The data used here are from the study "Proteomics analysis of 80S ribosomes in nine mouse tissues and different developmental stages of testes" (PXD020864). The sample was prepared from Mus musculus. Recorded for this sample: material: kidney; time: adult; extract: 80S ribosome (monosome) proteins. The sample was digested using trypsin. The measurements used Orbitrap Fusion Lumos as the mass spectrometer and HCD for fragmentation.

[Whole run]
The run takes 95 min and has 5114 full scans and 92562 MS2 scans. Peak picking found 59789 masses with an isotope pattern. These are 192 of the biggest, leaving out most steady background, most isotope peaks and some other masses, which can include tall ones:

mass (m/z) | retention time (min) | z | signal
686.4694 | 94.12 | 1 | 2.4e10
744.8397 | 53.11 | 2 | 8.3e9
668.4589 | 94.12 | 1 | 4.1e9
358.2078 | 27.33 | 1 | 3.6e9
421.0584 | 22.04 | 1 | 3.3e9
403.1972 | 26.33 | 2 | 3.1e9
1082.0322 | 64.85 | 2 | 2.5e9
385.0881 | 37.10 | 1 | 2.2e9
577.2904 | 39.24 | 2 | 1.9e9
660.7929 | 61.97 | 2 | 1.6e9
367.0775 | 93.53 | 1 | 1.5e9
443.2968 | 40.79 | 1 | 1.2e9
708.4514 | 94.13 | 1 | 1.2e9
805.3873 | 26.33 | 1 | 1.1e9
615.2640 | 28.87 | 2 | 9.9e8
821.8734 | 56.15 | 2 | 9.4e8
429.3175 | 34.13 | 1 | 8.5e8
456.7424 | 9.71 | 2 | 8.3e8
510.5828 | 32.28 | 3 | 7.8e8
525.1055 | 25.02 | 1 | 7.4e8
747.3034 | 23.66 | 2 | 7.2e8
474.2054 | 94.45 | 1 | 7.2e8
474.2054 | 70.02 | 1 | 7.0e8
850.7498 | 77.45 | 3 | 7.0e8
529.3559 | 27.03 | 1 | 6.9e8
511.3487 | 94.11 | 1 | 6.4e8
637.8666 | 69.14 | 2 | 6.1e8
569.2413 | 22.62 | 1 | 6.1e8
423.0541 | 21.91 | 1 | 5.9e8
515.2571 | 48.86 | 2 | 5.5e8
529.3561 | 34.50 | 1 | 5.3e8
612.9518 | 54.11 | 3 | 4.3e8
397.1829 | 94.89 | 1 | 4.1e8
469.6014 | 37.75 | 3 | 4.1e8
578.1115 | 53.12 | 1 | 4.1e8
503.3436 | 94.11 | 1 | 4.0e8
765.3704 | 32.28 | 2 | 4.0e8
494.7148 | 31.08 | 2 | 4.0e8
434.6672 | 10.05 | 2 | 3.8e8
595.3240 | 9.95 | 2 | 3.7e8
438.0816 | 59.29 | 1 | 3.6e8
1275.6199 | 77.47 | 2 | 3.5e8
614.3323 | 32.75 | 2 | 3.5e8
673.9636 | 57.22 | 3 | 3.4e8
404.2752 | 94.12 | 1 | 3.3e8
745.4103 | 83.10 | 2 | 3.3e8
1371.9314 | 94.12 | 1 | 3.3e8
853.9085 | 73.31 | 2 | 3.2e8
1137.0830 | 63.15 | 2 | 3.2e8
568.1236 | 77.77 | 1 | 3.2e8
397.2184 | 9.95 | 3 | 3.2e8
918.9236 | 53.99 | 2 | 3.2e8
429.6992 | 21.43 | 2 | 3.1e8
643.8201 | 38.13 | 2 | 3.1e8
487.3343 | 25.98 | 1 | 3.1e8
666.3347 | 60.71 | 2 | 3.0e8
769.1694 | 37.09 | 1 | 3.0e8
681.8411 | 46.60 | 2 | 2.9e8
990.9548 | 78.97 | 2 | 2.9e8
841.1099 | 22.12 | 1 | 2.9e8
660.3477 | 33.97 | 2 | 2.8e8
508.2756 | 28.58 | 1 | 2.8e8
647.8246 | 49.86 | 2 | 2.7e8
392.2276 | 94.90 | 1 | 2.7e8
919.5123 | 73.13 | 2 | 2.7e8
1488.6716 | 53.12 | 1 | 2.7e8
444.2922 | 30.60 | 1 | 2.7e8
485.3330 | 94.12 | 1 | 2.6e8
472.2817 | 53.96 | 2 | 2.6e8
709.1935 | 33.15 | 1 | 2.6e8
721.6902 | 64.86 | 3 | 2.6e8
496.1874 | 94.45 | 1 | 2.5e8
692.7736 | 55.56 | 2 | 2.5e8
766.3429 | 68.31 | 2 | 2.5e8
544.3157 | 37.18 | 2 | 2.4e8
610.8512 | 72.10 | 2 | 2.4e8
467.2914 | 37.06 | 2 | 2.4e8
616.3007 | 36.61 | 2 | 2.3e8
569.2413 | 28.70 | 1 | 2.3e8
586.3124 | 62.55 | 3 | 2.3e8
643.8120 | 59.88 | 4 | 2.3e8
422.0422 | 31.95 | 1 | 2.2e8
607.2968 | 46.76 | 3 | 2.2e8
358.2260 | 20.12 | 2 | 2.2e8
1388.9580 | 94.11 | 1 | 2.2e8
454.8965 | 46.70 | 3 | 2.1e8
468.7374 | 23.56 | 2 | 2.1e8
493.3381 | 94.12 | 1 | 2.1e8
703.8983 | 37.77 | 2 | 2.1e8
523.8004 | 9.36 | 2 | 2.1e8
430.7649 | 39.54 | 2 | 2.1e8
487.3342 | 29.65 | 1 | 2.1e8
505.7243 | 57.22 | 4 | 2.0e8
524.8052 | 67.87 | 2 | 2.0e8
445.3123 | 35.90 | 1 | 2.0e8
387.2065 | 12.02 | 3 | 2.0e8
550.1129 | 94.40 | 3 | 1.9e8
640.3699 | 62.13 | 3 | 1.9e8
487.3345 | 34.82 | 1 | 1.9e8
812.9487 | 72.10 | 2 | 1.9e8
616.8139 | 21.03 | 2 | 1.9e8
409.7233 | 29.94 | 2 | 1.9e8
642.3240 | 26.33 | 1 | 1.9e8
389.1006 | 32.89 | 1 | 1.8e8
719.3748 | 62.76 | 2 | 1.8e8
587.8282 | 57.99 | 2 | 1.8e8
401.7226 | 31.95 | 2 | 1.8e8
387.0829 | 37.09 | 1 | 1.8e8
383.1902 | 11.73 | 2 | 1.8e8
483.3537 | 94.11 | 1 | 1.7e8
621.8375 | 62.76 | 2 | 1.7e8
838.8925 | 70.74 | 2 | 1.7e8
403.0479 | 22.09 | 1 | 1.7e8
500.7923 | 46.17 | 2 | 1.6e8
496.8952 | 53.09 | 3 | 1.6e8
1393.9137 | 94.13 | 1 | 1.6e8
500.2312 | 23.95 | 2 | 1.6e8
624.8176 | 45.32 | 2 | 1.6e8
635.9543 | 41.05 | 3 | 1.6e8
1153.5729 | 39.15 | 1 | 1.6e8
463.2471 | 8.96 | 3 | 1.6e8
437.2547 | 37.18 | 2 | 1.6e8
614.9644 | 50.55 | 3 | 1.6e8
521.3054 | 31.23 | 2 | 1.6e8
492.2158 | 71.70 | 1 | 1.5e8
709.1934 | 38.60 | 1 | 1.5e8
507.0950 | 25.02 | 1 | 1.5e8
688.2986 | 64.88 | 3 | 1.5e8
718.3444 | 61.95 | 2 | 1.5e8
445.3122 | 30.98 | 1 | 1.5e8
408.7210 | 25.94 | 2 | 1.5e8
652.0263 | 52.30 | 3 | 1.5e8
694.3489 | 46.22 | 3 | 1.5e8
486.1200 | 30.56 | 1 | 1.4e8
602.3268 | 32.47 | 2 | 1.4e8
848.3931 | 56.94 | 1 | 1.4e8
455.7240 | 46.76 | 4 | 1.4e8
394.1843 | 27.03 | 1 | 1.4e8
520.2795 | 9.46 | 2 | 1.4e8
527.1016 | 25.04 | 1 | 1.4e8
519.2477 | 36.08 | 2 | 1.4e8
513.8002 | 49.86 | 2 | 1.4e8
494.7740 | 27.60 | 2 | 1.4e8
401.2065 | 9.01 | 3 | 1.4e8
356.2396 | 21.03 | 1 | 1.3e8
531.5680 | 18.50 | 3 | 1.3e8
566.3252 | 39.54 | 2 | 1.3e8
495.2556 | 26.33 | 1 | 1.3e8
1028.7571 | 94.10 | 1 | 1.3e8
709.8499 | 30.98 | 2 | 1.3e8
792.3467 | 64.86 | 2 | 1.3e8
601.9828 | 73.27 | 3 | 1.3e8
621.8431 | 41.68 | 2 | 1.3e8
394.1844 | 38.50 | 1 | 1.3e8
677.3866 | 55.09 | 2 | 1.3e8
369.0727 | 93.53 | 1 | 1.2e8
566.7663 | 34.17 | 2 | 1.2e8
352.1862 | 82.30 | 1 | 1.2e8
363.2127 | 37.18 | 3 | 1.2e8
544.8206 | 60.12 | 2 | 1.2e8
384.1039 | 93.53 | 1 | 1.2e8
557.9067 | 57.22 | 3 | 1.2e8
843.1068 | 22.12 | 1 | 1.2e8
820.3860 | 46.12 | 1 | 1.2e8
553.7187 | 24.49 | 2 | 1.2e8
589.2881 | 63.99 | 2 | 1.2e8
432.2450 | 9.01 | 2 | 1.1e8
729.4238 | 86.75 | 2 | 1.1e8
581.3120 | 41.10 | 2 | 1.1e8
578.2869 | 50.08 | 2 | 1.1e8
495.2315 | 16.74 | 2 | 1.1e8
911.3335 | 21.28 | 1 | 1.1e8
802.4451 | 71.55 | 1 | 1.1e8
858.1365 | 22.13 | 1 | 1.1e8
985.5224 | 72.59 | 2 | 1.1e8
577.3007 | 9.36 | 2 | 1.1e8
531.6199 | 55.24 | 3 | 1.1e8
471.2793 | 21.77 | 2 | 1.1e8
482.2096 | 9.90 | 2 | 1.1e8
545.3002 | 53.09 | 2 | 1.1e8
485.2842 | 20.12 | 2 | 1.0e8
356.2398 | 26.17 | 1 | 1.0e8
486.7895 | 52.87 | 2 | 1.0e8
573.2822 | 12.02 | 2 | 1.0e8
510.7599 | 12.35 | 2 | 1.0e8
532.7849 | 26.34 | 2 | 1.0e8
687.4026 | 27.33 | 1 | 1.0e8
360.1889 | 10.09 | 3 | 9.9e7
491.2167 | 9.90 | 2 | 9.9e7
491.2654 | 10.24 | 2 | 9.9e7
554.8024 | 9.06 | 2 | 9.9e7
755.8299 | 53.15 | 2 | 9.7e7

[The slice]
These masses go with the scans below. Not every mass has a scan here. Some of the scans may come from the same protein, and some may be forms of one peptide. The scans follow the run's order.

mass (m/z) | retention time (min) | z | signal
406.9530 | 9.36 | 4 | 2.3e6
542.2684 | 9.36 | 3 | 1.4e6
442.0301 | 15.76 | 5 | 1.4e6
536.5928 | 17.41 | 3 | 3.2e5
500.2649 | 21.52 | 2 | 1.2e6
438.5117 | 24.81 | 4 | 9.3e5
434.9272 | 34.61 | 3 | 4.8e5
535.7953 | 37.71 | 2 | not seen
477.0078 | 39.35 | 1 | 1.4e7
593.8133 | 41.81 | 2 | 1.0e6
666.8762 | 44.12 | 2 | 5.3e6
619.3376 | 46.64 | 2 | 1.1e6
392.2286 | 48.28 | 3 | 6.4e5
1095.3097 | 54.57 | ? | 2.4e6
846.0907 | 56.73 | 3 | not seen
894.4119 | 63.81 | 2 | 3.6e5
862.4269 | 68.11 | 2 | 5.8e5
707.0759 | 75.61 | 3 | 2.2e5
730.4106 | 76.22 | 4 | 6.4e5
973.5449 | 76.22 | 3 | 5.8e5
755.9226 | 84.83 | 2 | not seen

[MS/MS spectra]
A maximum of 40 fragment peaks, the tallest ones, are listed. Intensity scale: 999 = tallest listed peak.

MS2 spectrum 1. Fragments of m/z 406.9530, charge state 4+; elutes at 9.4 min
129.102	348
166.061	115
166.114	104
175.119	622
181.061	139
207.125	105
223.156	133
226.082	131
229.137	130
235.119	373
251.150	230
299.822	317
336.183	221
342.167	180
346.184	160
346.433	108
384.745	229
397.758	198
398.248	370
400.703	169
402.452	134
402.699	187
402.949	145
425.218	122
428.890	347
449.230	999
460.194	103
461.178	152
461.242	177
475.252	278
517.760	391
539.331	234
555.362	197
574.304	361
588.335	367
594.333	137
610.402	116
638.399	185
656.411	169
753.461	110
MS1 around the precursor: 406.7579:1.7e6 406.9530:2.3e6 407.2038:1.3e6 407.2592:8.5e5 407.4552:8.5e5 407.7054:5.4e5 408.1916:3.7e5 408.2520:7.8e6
Sequence: QDPHLHPENPERR
Estimated confidence: 0.99
Source protein: Large ribosomal subunit protein bL28m (Mrpl28, Q9D1B9)
Fragment annotation: y2^2 = 166.114, y1 = 175.119, internal-PH-28 = 207.125, internal-HL-28 = 223.156, b2-18 = 226.082, internal-PH = 235.119, internal-HL = 251.150, y7^3 = 299.822, y5^2 = 336.183, y11^4 = 346.184, y11^4 M+1 = 346.433, y6^2 = 400.703, precursor-18^4 = 402.452, precursor-17^4 = 402.699, precursor-17^4 M+1 = 402.949, y10^3 = 428.890, y7^2 = 449.230, b4-18 = 460.194, b4-17 = 461.178, y11^3 = 461.242, y8^2 = 517.760, y9^2 = 574.304
Probably mixed in: RTPIAVR [z=2] - b5 = 539.331, y5 = 555.362, b6 = 638.399, y6 = 656.411

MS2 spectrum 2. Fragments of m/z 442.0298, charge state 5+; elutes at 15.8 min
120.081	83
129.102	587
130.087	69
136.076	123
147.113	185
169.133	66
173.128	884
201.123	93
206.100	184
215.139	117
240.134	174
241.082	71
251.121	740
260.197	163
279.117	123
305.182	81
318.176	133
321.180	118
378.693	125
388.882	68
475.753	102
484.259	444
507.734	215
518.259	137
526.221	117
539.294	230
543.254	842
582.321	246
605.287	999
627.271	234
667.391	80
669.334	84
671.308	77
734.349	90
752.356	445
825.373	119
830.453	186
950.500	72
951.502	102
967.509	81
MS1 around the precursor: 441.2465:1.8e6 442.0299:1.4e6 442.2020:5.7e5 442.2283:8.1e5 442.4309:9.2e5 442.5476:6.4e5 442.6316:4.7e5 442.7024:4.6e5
Sequence: SLEEERTPTPVHYKPHGTK
Estimated confidence: 0.90
Source protein: Large ribosomal subunit protein bL28m (Mrpl28, Q9D1B9)
Fragment annotation: y1-18 = 129.102, y1-17 = 130.087, immonium Y = 136.076, y1 = 147.113, a2 = 173.128, b2 = 201.123, y3 = 305.182, y8-17^2 = 475.753, y8^2 = 484.259, y5 = 539.294, y10^2 = 582.321, y6 = 667.391, y17^3 = 669.334, y7 = 830.453, y8 = 967.509
Probably mixed in: MFSAENGK [z=2] - b2 = 279.117, y3 = 318.176, y5 = 518.259, y6 = 605.287, y7 = 752.356

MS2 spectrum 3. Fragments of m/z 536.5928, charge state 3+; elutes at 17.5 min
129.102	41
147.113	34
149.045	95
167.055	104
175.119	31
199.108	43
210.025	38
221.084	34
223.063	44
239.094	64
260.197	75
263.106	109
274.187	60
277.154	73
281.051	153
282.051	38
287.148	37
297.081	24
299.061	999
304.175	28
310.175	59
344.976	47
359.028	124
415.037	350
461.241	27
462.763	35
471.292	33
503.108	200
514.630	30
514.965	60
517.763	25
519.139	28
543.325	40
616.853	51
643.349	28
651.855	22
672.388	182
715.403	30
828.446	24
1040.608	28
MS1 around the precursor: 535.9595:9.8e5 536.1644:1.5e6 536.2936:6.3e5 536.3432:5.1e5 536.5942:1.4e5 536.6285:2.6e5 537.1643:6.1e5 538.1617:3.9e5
Against scan 1, this peptide measures about 17.03 Da lighter. Shared peaks include scan 1's y1, y8^2 and y11^3.
Sequence: [Gln->pyro-Glu]-QDPHLHPENPERR
Estimated confidence: 0.60
Source protein: Large ribosomal subunit protein bL28m (Mrpl28, Q9D1B9), if the peptide is right
Fragment annotation: y1 = 175.119, y11^3 = 461.241, y8^2 = 517.763

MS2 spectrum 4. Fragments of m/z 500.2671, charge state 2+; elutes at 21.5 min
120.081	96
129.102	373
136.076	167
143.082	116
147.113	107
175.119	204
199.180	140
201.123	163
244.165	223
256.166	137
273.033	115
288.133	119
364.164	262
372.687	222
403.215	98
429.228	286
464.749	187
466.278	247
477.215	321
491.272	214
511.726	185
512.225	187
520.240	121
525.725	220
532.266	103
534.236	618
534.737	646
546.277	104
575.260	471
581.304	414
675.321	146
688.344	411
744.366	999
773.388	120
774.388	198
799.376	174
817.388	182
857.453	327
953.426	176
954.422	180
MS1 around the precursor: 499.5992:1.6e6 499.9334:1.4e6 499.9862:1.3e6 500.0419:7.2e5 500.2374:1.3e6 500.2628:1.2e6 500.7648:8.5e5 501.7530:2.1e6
Sequence: AAIYDKYR
Estimated confidence: 0.99
Source protein: Large ribosomal subunit protein bL28m (Mrpl28, Q9D1B9)
Fragment annotation: immonium Y = 136.076, b2 = 143.082, y1 = 175.119, b3 = 256.166, y5^2 = 372.687, y6^2 = 429.228, y7^2 = 464.749, y3 = 466.278, y4 = 581.304, y5 = 744.366, y6 = 857.453

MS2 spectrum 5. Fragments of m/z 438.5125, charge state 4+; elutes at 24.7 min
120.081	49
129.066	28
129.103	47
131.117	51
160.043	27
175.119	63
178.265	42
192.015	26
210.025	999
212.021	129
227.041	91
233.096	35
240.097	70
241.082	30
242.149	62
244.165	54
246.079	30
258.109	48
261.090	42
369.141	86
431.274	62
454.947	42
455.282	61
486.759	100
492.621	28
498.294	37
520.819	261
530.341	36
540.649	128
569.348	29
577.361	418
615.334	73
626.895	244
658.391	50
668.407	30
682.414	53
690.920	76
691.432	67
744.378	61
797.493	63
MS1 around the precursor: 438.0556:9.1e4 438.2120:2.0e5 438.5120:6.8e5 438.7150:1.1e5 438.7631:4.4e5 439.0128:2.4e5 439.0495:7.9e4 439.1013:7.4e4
Sequence: LQEQVLSRPAVVQKR
Estimated confidence: 0.99
Source protein: Large ribosomal subunit protein bL28m (Mrpl28, Q9D1B9)
Fragment annotation: y1 = 175.119, b2 = 242.149, y3 = 431.274, y9^2 = 520.819, y4 = 530.341, y10^2 = 577.361, y11^2 = 626.895, y12-17^2 = 682.414, y12^2 = 690.920, y7 = 797.493

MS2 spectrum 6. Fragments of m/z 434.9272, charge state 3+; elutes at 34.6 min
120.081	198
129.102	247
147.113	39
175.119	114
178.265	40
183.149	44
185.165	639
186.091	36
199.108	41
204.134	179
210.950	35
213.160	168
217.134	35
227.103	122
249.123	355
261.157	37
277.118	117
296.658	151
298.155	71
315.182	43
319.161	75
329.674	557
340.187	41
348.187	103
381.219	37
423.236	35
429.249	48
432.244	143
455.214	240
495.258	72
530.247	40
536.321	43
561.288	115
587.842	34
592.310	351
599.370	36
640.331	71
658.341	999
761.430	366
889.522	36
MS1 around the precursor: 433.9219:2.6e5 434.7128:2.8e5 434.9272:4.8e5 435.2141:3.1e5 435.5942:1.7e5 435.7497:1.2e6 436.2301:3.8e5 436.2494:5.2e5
Sequence: KVWKPQLFTR
Estimated confidence: 0.85
Source protein: Large ribosomal subunit protein bL28m (Mrpl28, Q9D1B9)
Fragment annotation: immonium F = 120.081, y1 = 175.119, y6^2 = 381.219, y3 = 423.236, precursor-17^3 = 429.249, y4 = 536.321, y9^2 = 587.842, y6 = 761.430, y7 = 889.522

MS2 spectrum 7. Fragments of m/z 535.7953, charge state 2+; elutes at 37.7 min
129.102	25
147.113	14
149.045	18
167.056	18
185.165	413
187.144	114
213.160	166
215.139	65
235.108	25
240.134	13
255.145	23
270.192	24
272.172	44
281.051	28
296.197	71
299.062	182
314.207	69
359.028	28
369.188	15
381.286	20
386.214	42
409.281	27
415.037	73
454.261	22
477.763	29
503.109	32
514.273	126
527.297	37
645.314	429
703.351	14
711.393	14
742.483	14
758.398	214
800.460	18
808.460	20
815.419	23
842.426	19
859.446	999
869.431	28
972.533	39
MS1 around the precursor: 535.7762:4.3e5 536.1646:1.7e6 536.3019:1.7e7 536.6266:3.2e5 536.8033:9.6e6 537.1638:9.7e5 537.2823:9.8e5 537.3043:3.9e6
Sequence: YPVHLWQK
Estimated confidence: 0.90
Source protein: Large ribosomal subunit protein bL28m (Mrpl28, Q9D1B9)
Fragment annotation: y1-18 = 129.102, y1 = 147.113, y7^2 = 454.261, y5 = 711.393
Probably mixed in: VITIMQNPR [z=2] - b2 = 213.160, y2 = 272.172, b3 = 314.207, y3 = 386.214, y4 = 514.273, y5 = 645.314, y6 = 758.398, y7 = 859.446, y8 = 972.533

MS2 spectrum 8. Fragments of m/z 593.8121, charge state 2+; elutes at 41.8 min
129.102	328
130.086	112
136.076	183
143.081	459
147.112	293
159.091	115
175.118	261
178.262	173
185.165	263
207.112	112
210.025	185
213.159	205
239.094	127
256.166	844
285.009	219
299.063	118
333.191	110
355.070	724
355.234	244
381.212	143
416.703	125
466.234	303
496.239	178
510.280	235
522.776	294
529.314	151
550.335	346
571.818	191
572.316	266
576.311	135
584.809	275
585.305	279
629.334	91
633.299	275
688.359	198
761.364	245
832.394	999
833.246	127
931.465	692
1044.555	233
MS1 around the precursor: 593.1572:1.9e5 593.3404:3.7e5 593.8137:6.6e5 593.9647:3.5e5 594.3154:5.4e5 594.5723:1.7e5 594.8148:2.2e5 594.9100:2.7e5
Sequence: [Carbamyl]-VLVAQHDAYK
Estimated confidence: 0.85
Source protein: Electron transfer flavoprotein subunit alpha, mitochondrial (Etfa, Q99LC5)
Fragment annotation: y1-18 = 129.102, y1-17 = 130.086, immonium Y = 136.076, b1 = 143.081, y1 = 147.112, internal-LV-28 = 185.165, internal-LV = 213.159, b2 = 256.166, b3 = 355.234, y3 = 381.212, y7^2 = 416.703, y8^2 = 466.234, y4 = 496.239, y9^2 = 522.776, precursor-18^2 = 584.809, precursor-17^2 = 585.305, y5 = 633.299, y6 = 761.364, y7 = 832.394, y8 = 931.465, y9 = 1044.555

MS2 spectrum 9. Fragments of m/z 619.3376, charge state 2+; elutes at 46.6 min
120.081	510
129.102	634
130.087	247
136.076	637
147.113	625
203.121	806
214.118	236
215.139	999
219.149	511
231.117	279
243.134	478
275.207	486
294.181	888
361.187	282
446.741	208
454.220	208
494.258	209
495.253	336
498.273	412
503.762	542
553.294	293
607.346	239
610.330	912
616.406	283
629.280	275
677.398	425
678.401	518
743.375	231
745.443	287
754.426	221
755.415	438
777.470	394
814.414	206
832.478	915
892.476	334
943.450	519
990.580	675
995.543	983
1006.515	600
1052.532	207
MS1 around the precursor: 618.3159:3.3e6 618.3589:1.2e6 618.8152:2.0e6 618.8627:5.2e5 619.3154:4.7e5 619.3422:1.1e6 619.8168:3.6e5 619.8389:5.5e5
Sequence: ELYSEILDKK
Estimated confidence: 0.99
Source protein: Large ribosomal subunit protein bL28m (Mrpl28, Q9D1B9)
Fragment annotation: y1-18 = 129.102, y1-17 = 130.087, immonium Y = 136.076, y1 = 147.113, a2 = 215.139, b2 = 243.134, y2 = 275.207, y8^2 = 498.273, precursor-18^2 = 610.330, y5 = 616.406, y6 = 745.443, y7 = 832.478, y8 = 995.543

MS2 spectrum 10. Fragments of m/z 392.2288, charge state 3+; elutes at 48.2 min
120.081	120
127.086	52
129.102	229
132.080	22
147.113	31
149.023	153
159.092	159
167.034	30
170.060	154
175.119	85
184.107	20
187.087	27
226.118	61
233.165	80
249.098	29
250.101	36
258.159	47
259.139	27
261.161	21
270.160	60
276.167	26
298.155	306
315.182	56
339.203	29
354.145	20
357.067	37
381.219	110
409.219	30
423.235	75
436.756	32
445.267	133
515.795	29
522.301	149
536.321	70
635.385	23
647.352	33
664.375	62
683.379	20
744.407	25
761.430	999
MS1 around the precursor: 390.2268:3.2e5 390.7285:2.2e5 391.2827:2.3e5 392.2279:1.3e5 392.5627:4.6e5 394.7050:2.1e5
Relative to scan 6, this peptide measures about 128.10 Da lighter. Recurring here: that scan's y1, y3, y4, y6 and y6^2.
Sequence: VWKPQLFTR
Estimated confidence: 0.99
Source protein: Large ribosomal subunit protein bL28m (Mrpl28, Q9D1B9)
Fragment annotation: immonium F = 120.081, immonium W = 159.092, y1 = 175.119, internal-PQ = 226.118, internal-LF-28 = 233.165, a2 = 258.159, y2-17 = 259.139, internal-LF = 261.161, y2 = 276.167, internal-WK = 315.182, internal-PQL = 339.203, y6^2 = 381.219, y3 = 423.235, y7-17^2 = 436.756, y7^2 = 445.267, y4 = 536.321, y5-17 = 647.352, y5 = 664.375, y6-17 = 744.407, y6 = 761.430

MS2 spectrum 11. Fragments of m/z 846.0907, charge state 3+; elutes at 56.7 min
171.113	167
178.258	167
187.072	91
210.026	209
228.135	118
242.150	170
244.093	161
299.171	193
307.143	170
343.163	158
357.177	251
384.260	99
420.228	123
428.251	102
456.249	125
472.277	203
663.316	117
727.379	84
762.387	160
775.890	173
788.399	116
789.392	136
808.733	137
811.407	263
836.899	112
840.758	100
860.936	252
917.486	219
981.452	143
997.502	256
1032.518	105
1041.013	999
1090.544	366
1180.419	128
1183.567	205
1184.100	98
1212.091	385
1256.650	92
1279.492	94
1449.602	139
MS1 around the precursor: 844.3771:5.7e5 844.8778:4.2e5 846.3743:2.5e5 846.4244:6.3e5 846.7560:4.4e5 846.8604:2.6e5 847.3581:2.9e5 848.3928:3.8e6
Sequence: LGGEVSC[Carbamidomethyl]LVAGTKC[Carbamidomethyl]DKVVQDLC[Carbamidomethyl]K
Estimated confidence: 0.99
Source protein: Electron transfer flavoprotein subunit alpha, mitochondrial (Etfa, Q99LC5)
Fragment annotation: b2 = 171.113, internal-GE = 187.072, b3 = 228.135, internal-QD = 244.093, y2 = 307.143, internal-VQD = 343.163, b4 = 357.177, y3 = 420.228, a5 = 428.251, b5 = 456.249, y5 = 663.316, y6 = 762.387, y13^2 = 775.890, y21^3 = 789.392, y14^2 = 811.407, y15^2 = 860.936, y16^2 = 917.486, y17^2 = 997.502, y18-17^2 = 1032.518, y18^2 = 1041.013, y19^2 = 1090.544, y21^2 = 1183.567, y22^2 = 1212.091

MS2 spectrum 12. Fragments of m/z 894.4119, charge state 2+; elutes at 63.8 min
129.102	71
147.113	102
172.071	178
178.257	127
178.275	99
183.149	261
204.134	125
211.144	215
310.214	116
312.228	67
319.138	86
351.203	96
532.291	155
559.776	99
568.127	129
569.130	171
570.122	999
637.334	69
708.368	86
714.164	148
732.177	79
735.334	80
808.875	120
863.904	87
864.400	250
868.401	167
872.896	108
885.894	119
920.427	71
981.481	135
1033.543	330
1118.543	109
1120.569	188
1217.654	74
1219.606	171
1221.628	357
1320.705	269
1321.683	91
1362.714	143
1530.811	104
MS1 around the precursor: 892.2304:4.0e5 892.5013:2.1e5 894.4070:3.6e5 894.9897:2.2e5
Sequence: [Carbamyl]-QFSYTHIC[Carbamidomethyl]AGASAFGK
Estimated confidence: 0.90
Source protein: Electron transfer flavoprotein subunit alpha, mitochondrial (Etfa, Q99LC5)
Fragment annotation: y1-18 = 129.102, y1 = 147.113, b1 = 172.071, y2 = 204.134, b2 = 319.138, y3 = 351.203, y11^2 = 559.776, y7 = 637.334, y8 = 708.368, y14^2 = 735.334, y15^2 = 808.875, y9 = 868.401, precursor-17^2 = 885.894, b7 = 920.427, y10 = 981.481, y11 = 1118.543, y12 = 1219.606

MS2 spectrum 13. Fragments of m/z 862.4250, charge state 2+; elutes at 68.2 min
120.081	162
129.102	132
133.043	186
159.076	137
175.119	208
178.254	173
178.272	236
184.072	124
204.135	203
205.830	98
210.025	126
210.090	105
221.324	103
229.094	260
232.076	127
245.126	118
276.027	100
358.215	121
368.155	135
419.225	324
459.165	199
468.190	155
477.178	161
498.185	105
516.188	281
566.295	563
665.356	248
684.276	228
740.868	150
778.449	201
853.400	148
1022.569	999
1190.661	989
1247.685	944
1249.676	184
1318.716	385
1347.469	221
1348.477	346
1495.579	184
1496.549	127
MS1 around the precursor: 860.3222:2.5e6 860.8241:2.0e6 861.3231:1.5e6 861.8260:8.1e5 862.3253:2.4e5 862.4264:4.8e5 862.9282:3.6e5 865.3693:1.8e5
Sequence: SGTC[Carbamidomethyl]AGPAPFLVFSQGK
Estimated confidence: 0.99
Source protein: Pro-epidermal growth factor (Egf, P01132)
Fragment annotation: immonium F = 120.081, y1-18 = 129.102, immonium C(cam) = 133.043, internal-GT = 159.076, y2 = 204.135, internal-C[Carbamidomethyl]A = 232.076, internal-PFL = 358.215, y4 = 419.225, b5-18 = 459.165, b5 = 477.178, b6-18 = 516.188, y5 = 566.295, b8-18 = 684.276, y7 = 778.449, y9 = 1022.569, y11 = 1190.661, y12 = 1247.685, y13 = 1318.716

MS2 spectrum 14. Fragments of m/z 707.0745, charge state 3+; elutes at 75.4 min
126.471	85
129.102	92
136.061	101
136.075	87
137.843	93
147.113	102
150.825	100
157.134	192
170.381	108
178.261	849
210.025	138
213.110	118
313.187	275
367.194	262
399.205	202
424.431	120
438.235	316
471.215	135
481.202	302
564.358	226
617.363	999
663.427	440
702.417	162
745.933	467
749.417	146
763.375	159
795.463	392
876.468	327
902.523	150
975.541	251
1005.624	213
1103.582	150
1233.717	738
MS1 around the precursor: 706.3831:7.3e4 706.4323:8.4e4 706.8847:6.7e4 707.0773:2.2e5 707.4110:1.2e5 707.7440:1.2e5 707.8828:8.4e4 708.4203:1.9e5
Sequence: AIMTLVSGIPMGPPRLPLQK
Estimated confidence: 0.90
Source protein: N-acetylneuraminate lyase (Npl, Q9DCJ9)
Fragment annotation: y1-18 = 129.102, y1 = 147.113, a2 = 157.134, b4-18 = 399.205, y11^2 = 617.363, y13^2 = 702.417, y14^2 = 745.933, y15^2 = 795.463, y17^2 = 902.523, y9 = 1005.624, y11 = 1233.717

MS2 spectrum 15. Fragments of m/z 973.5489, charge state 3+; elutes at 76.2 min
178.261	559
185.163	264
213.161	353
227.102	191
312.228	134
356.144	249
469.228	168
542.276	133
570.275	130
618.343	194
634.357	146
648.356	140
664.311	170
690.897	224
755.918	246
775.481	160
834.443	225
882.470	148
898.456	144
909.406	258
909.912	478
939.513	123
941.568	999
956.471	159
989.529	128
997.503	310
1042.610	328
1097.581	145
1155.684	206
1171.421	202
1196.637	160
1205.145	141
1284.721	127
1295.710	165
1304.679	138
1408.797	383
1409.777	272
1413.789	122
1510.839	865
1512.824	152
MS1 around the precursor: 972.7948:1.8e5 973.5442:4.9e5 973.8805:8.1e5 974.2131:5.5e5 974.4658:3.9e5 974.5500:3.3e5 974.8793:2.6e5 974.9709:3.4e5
Sequence: VLVAQHDAYKGLLPEELTPLILETQK
Estimated confidence: 0.90
Source protein: Electron transfer flavoprotein subunit alpha, mitochondrial (Etfa, Q99LC5)
Fragment annotation: a2 = 185.163, b2 = 213.161, internal-PE = 227.102, b3 = 312.228, internal-PEE = 356.144, internal-LPEE = 469.228, internal-PEELT = 570.275, y5 = 618.343, y11-17^2 = 634.357, b12^2 = 648.356, y13^2 = 755.918, b8 = 834.443, b16^2 = 882.470, y8 = 941.568, b18^2 = 989.529, b9 = 997.503, y9 = 1042.610, y10 = 1155.684, y11 = 1284.721, b12 = 1295.710, b13 = 1408.797, y12 = 1413.789, y13 = 1510.839

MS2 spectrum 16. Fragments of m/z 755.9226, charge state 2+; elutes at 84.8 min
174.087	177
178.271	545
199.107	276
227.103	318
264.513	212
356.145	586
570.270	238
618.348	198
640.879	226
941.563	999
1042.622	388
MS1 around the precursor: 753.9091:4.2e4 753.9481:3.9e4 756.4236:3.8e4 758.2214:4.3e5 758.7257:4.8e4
Compared with scan 15, the neutral mass is about 1407.79 Da lighter. The peaks in common include scan 15's y5, y8 and y9.
Sequence: PEELTPLILETQK
Estimated confidence: 0.90
Source protein: Electron transfer flavoprotein subunit alpha, mitochondrial (Etfa, Q99LC5)
Fragment annotation: a2 = 199.107, b2 = 227.103, b3 = 356.145, b5 = 570.270, y5 = 618.348, y8 = 941.563, y9 = 1042.622

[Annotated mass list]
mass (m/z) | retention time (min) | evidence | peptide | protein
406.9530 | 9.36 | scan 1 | QDPHLHPENPERR | Mrpl28
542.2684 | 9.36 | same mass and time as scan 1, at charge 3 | QDPHLHPENPERR | Mrpl28
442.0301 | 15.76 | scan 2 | SLEEERTPTPVHYKPHGTK | Mrpl28
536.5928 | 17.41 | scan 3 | [Gln->pyro-Glu]-QDPHLHPENPERR (uncertain) | Mrpl28, if the peptide is right
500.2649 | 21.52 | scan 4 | AAIYDKYR | Mrpl28
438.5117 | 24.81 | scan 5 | LQEQVLSRPAVVQKR | Mrpl28
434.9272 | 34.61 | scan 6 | KVWKPQLFTR | Mrpl28
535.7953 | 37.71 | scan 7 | YPVHLWQK | Mrpl28
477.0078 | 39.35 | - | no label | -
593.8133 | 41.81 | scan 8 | [Carbamyl]-VLVAQHDAYK | Etfa
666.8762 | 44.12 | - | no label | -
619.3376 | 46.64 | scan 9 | ELYSEILDKK | Mrpl28
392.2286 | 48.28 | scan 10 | VWKPQLFTR | Mrpl28
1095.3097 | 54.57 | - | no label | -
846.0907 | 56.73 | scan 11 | LGGEVSC[Carbamidomethyl]LVAGTKC[Carbamidomethyl]DKVVQDLC[Carbamidomethyl]K | Etfa
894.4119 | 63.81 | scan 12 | [Carbamyl]-QFSYTHIC[Carbamidomethyl]AGASAFGK | Etfa
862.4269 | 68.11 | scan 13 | SGTC[Carbamidomethyl]AGPAPFLVFSQGK | Egf
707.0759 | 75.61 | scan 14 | AIMTLVSGIPMGPPRLPLQK | Npl
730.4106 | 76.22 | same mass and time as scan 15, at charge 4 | VLVAQHDAYKGLLPEELTPLILETQK | Etfa
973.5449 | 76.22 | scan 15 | VLVAQHDAYKGLLPEELTPLILETQK | Etfa
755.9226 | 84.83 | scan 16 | PEELTPLILETQK | Etfa

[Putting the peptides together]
- Scans 1, 2, 4, 5, 6, 7, 9 and 10: 8 peptides of Large ribosomal subunit protein bL28m (Mrpl28, Q9D1B9). These scans cover residues 6-13, 31-49, 103-122, 172-192 and 238-252 of its 257 residues. Scan 3 may belong here too.
- Scans 8, 11, 12, 15 and 16: 5 peptides of Electron transfer flavoprotein subunit alpha, mitochondrial (Etfa, Q99LC5). These scans cover residues 47-69 and 76-117 of its 333 residues.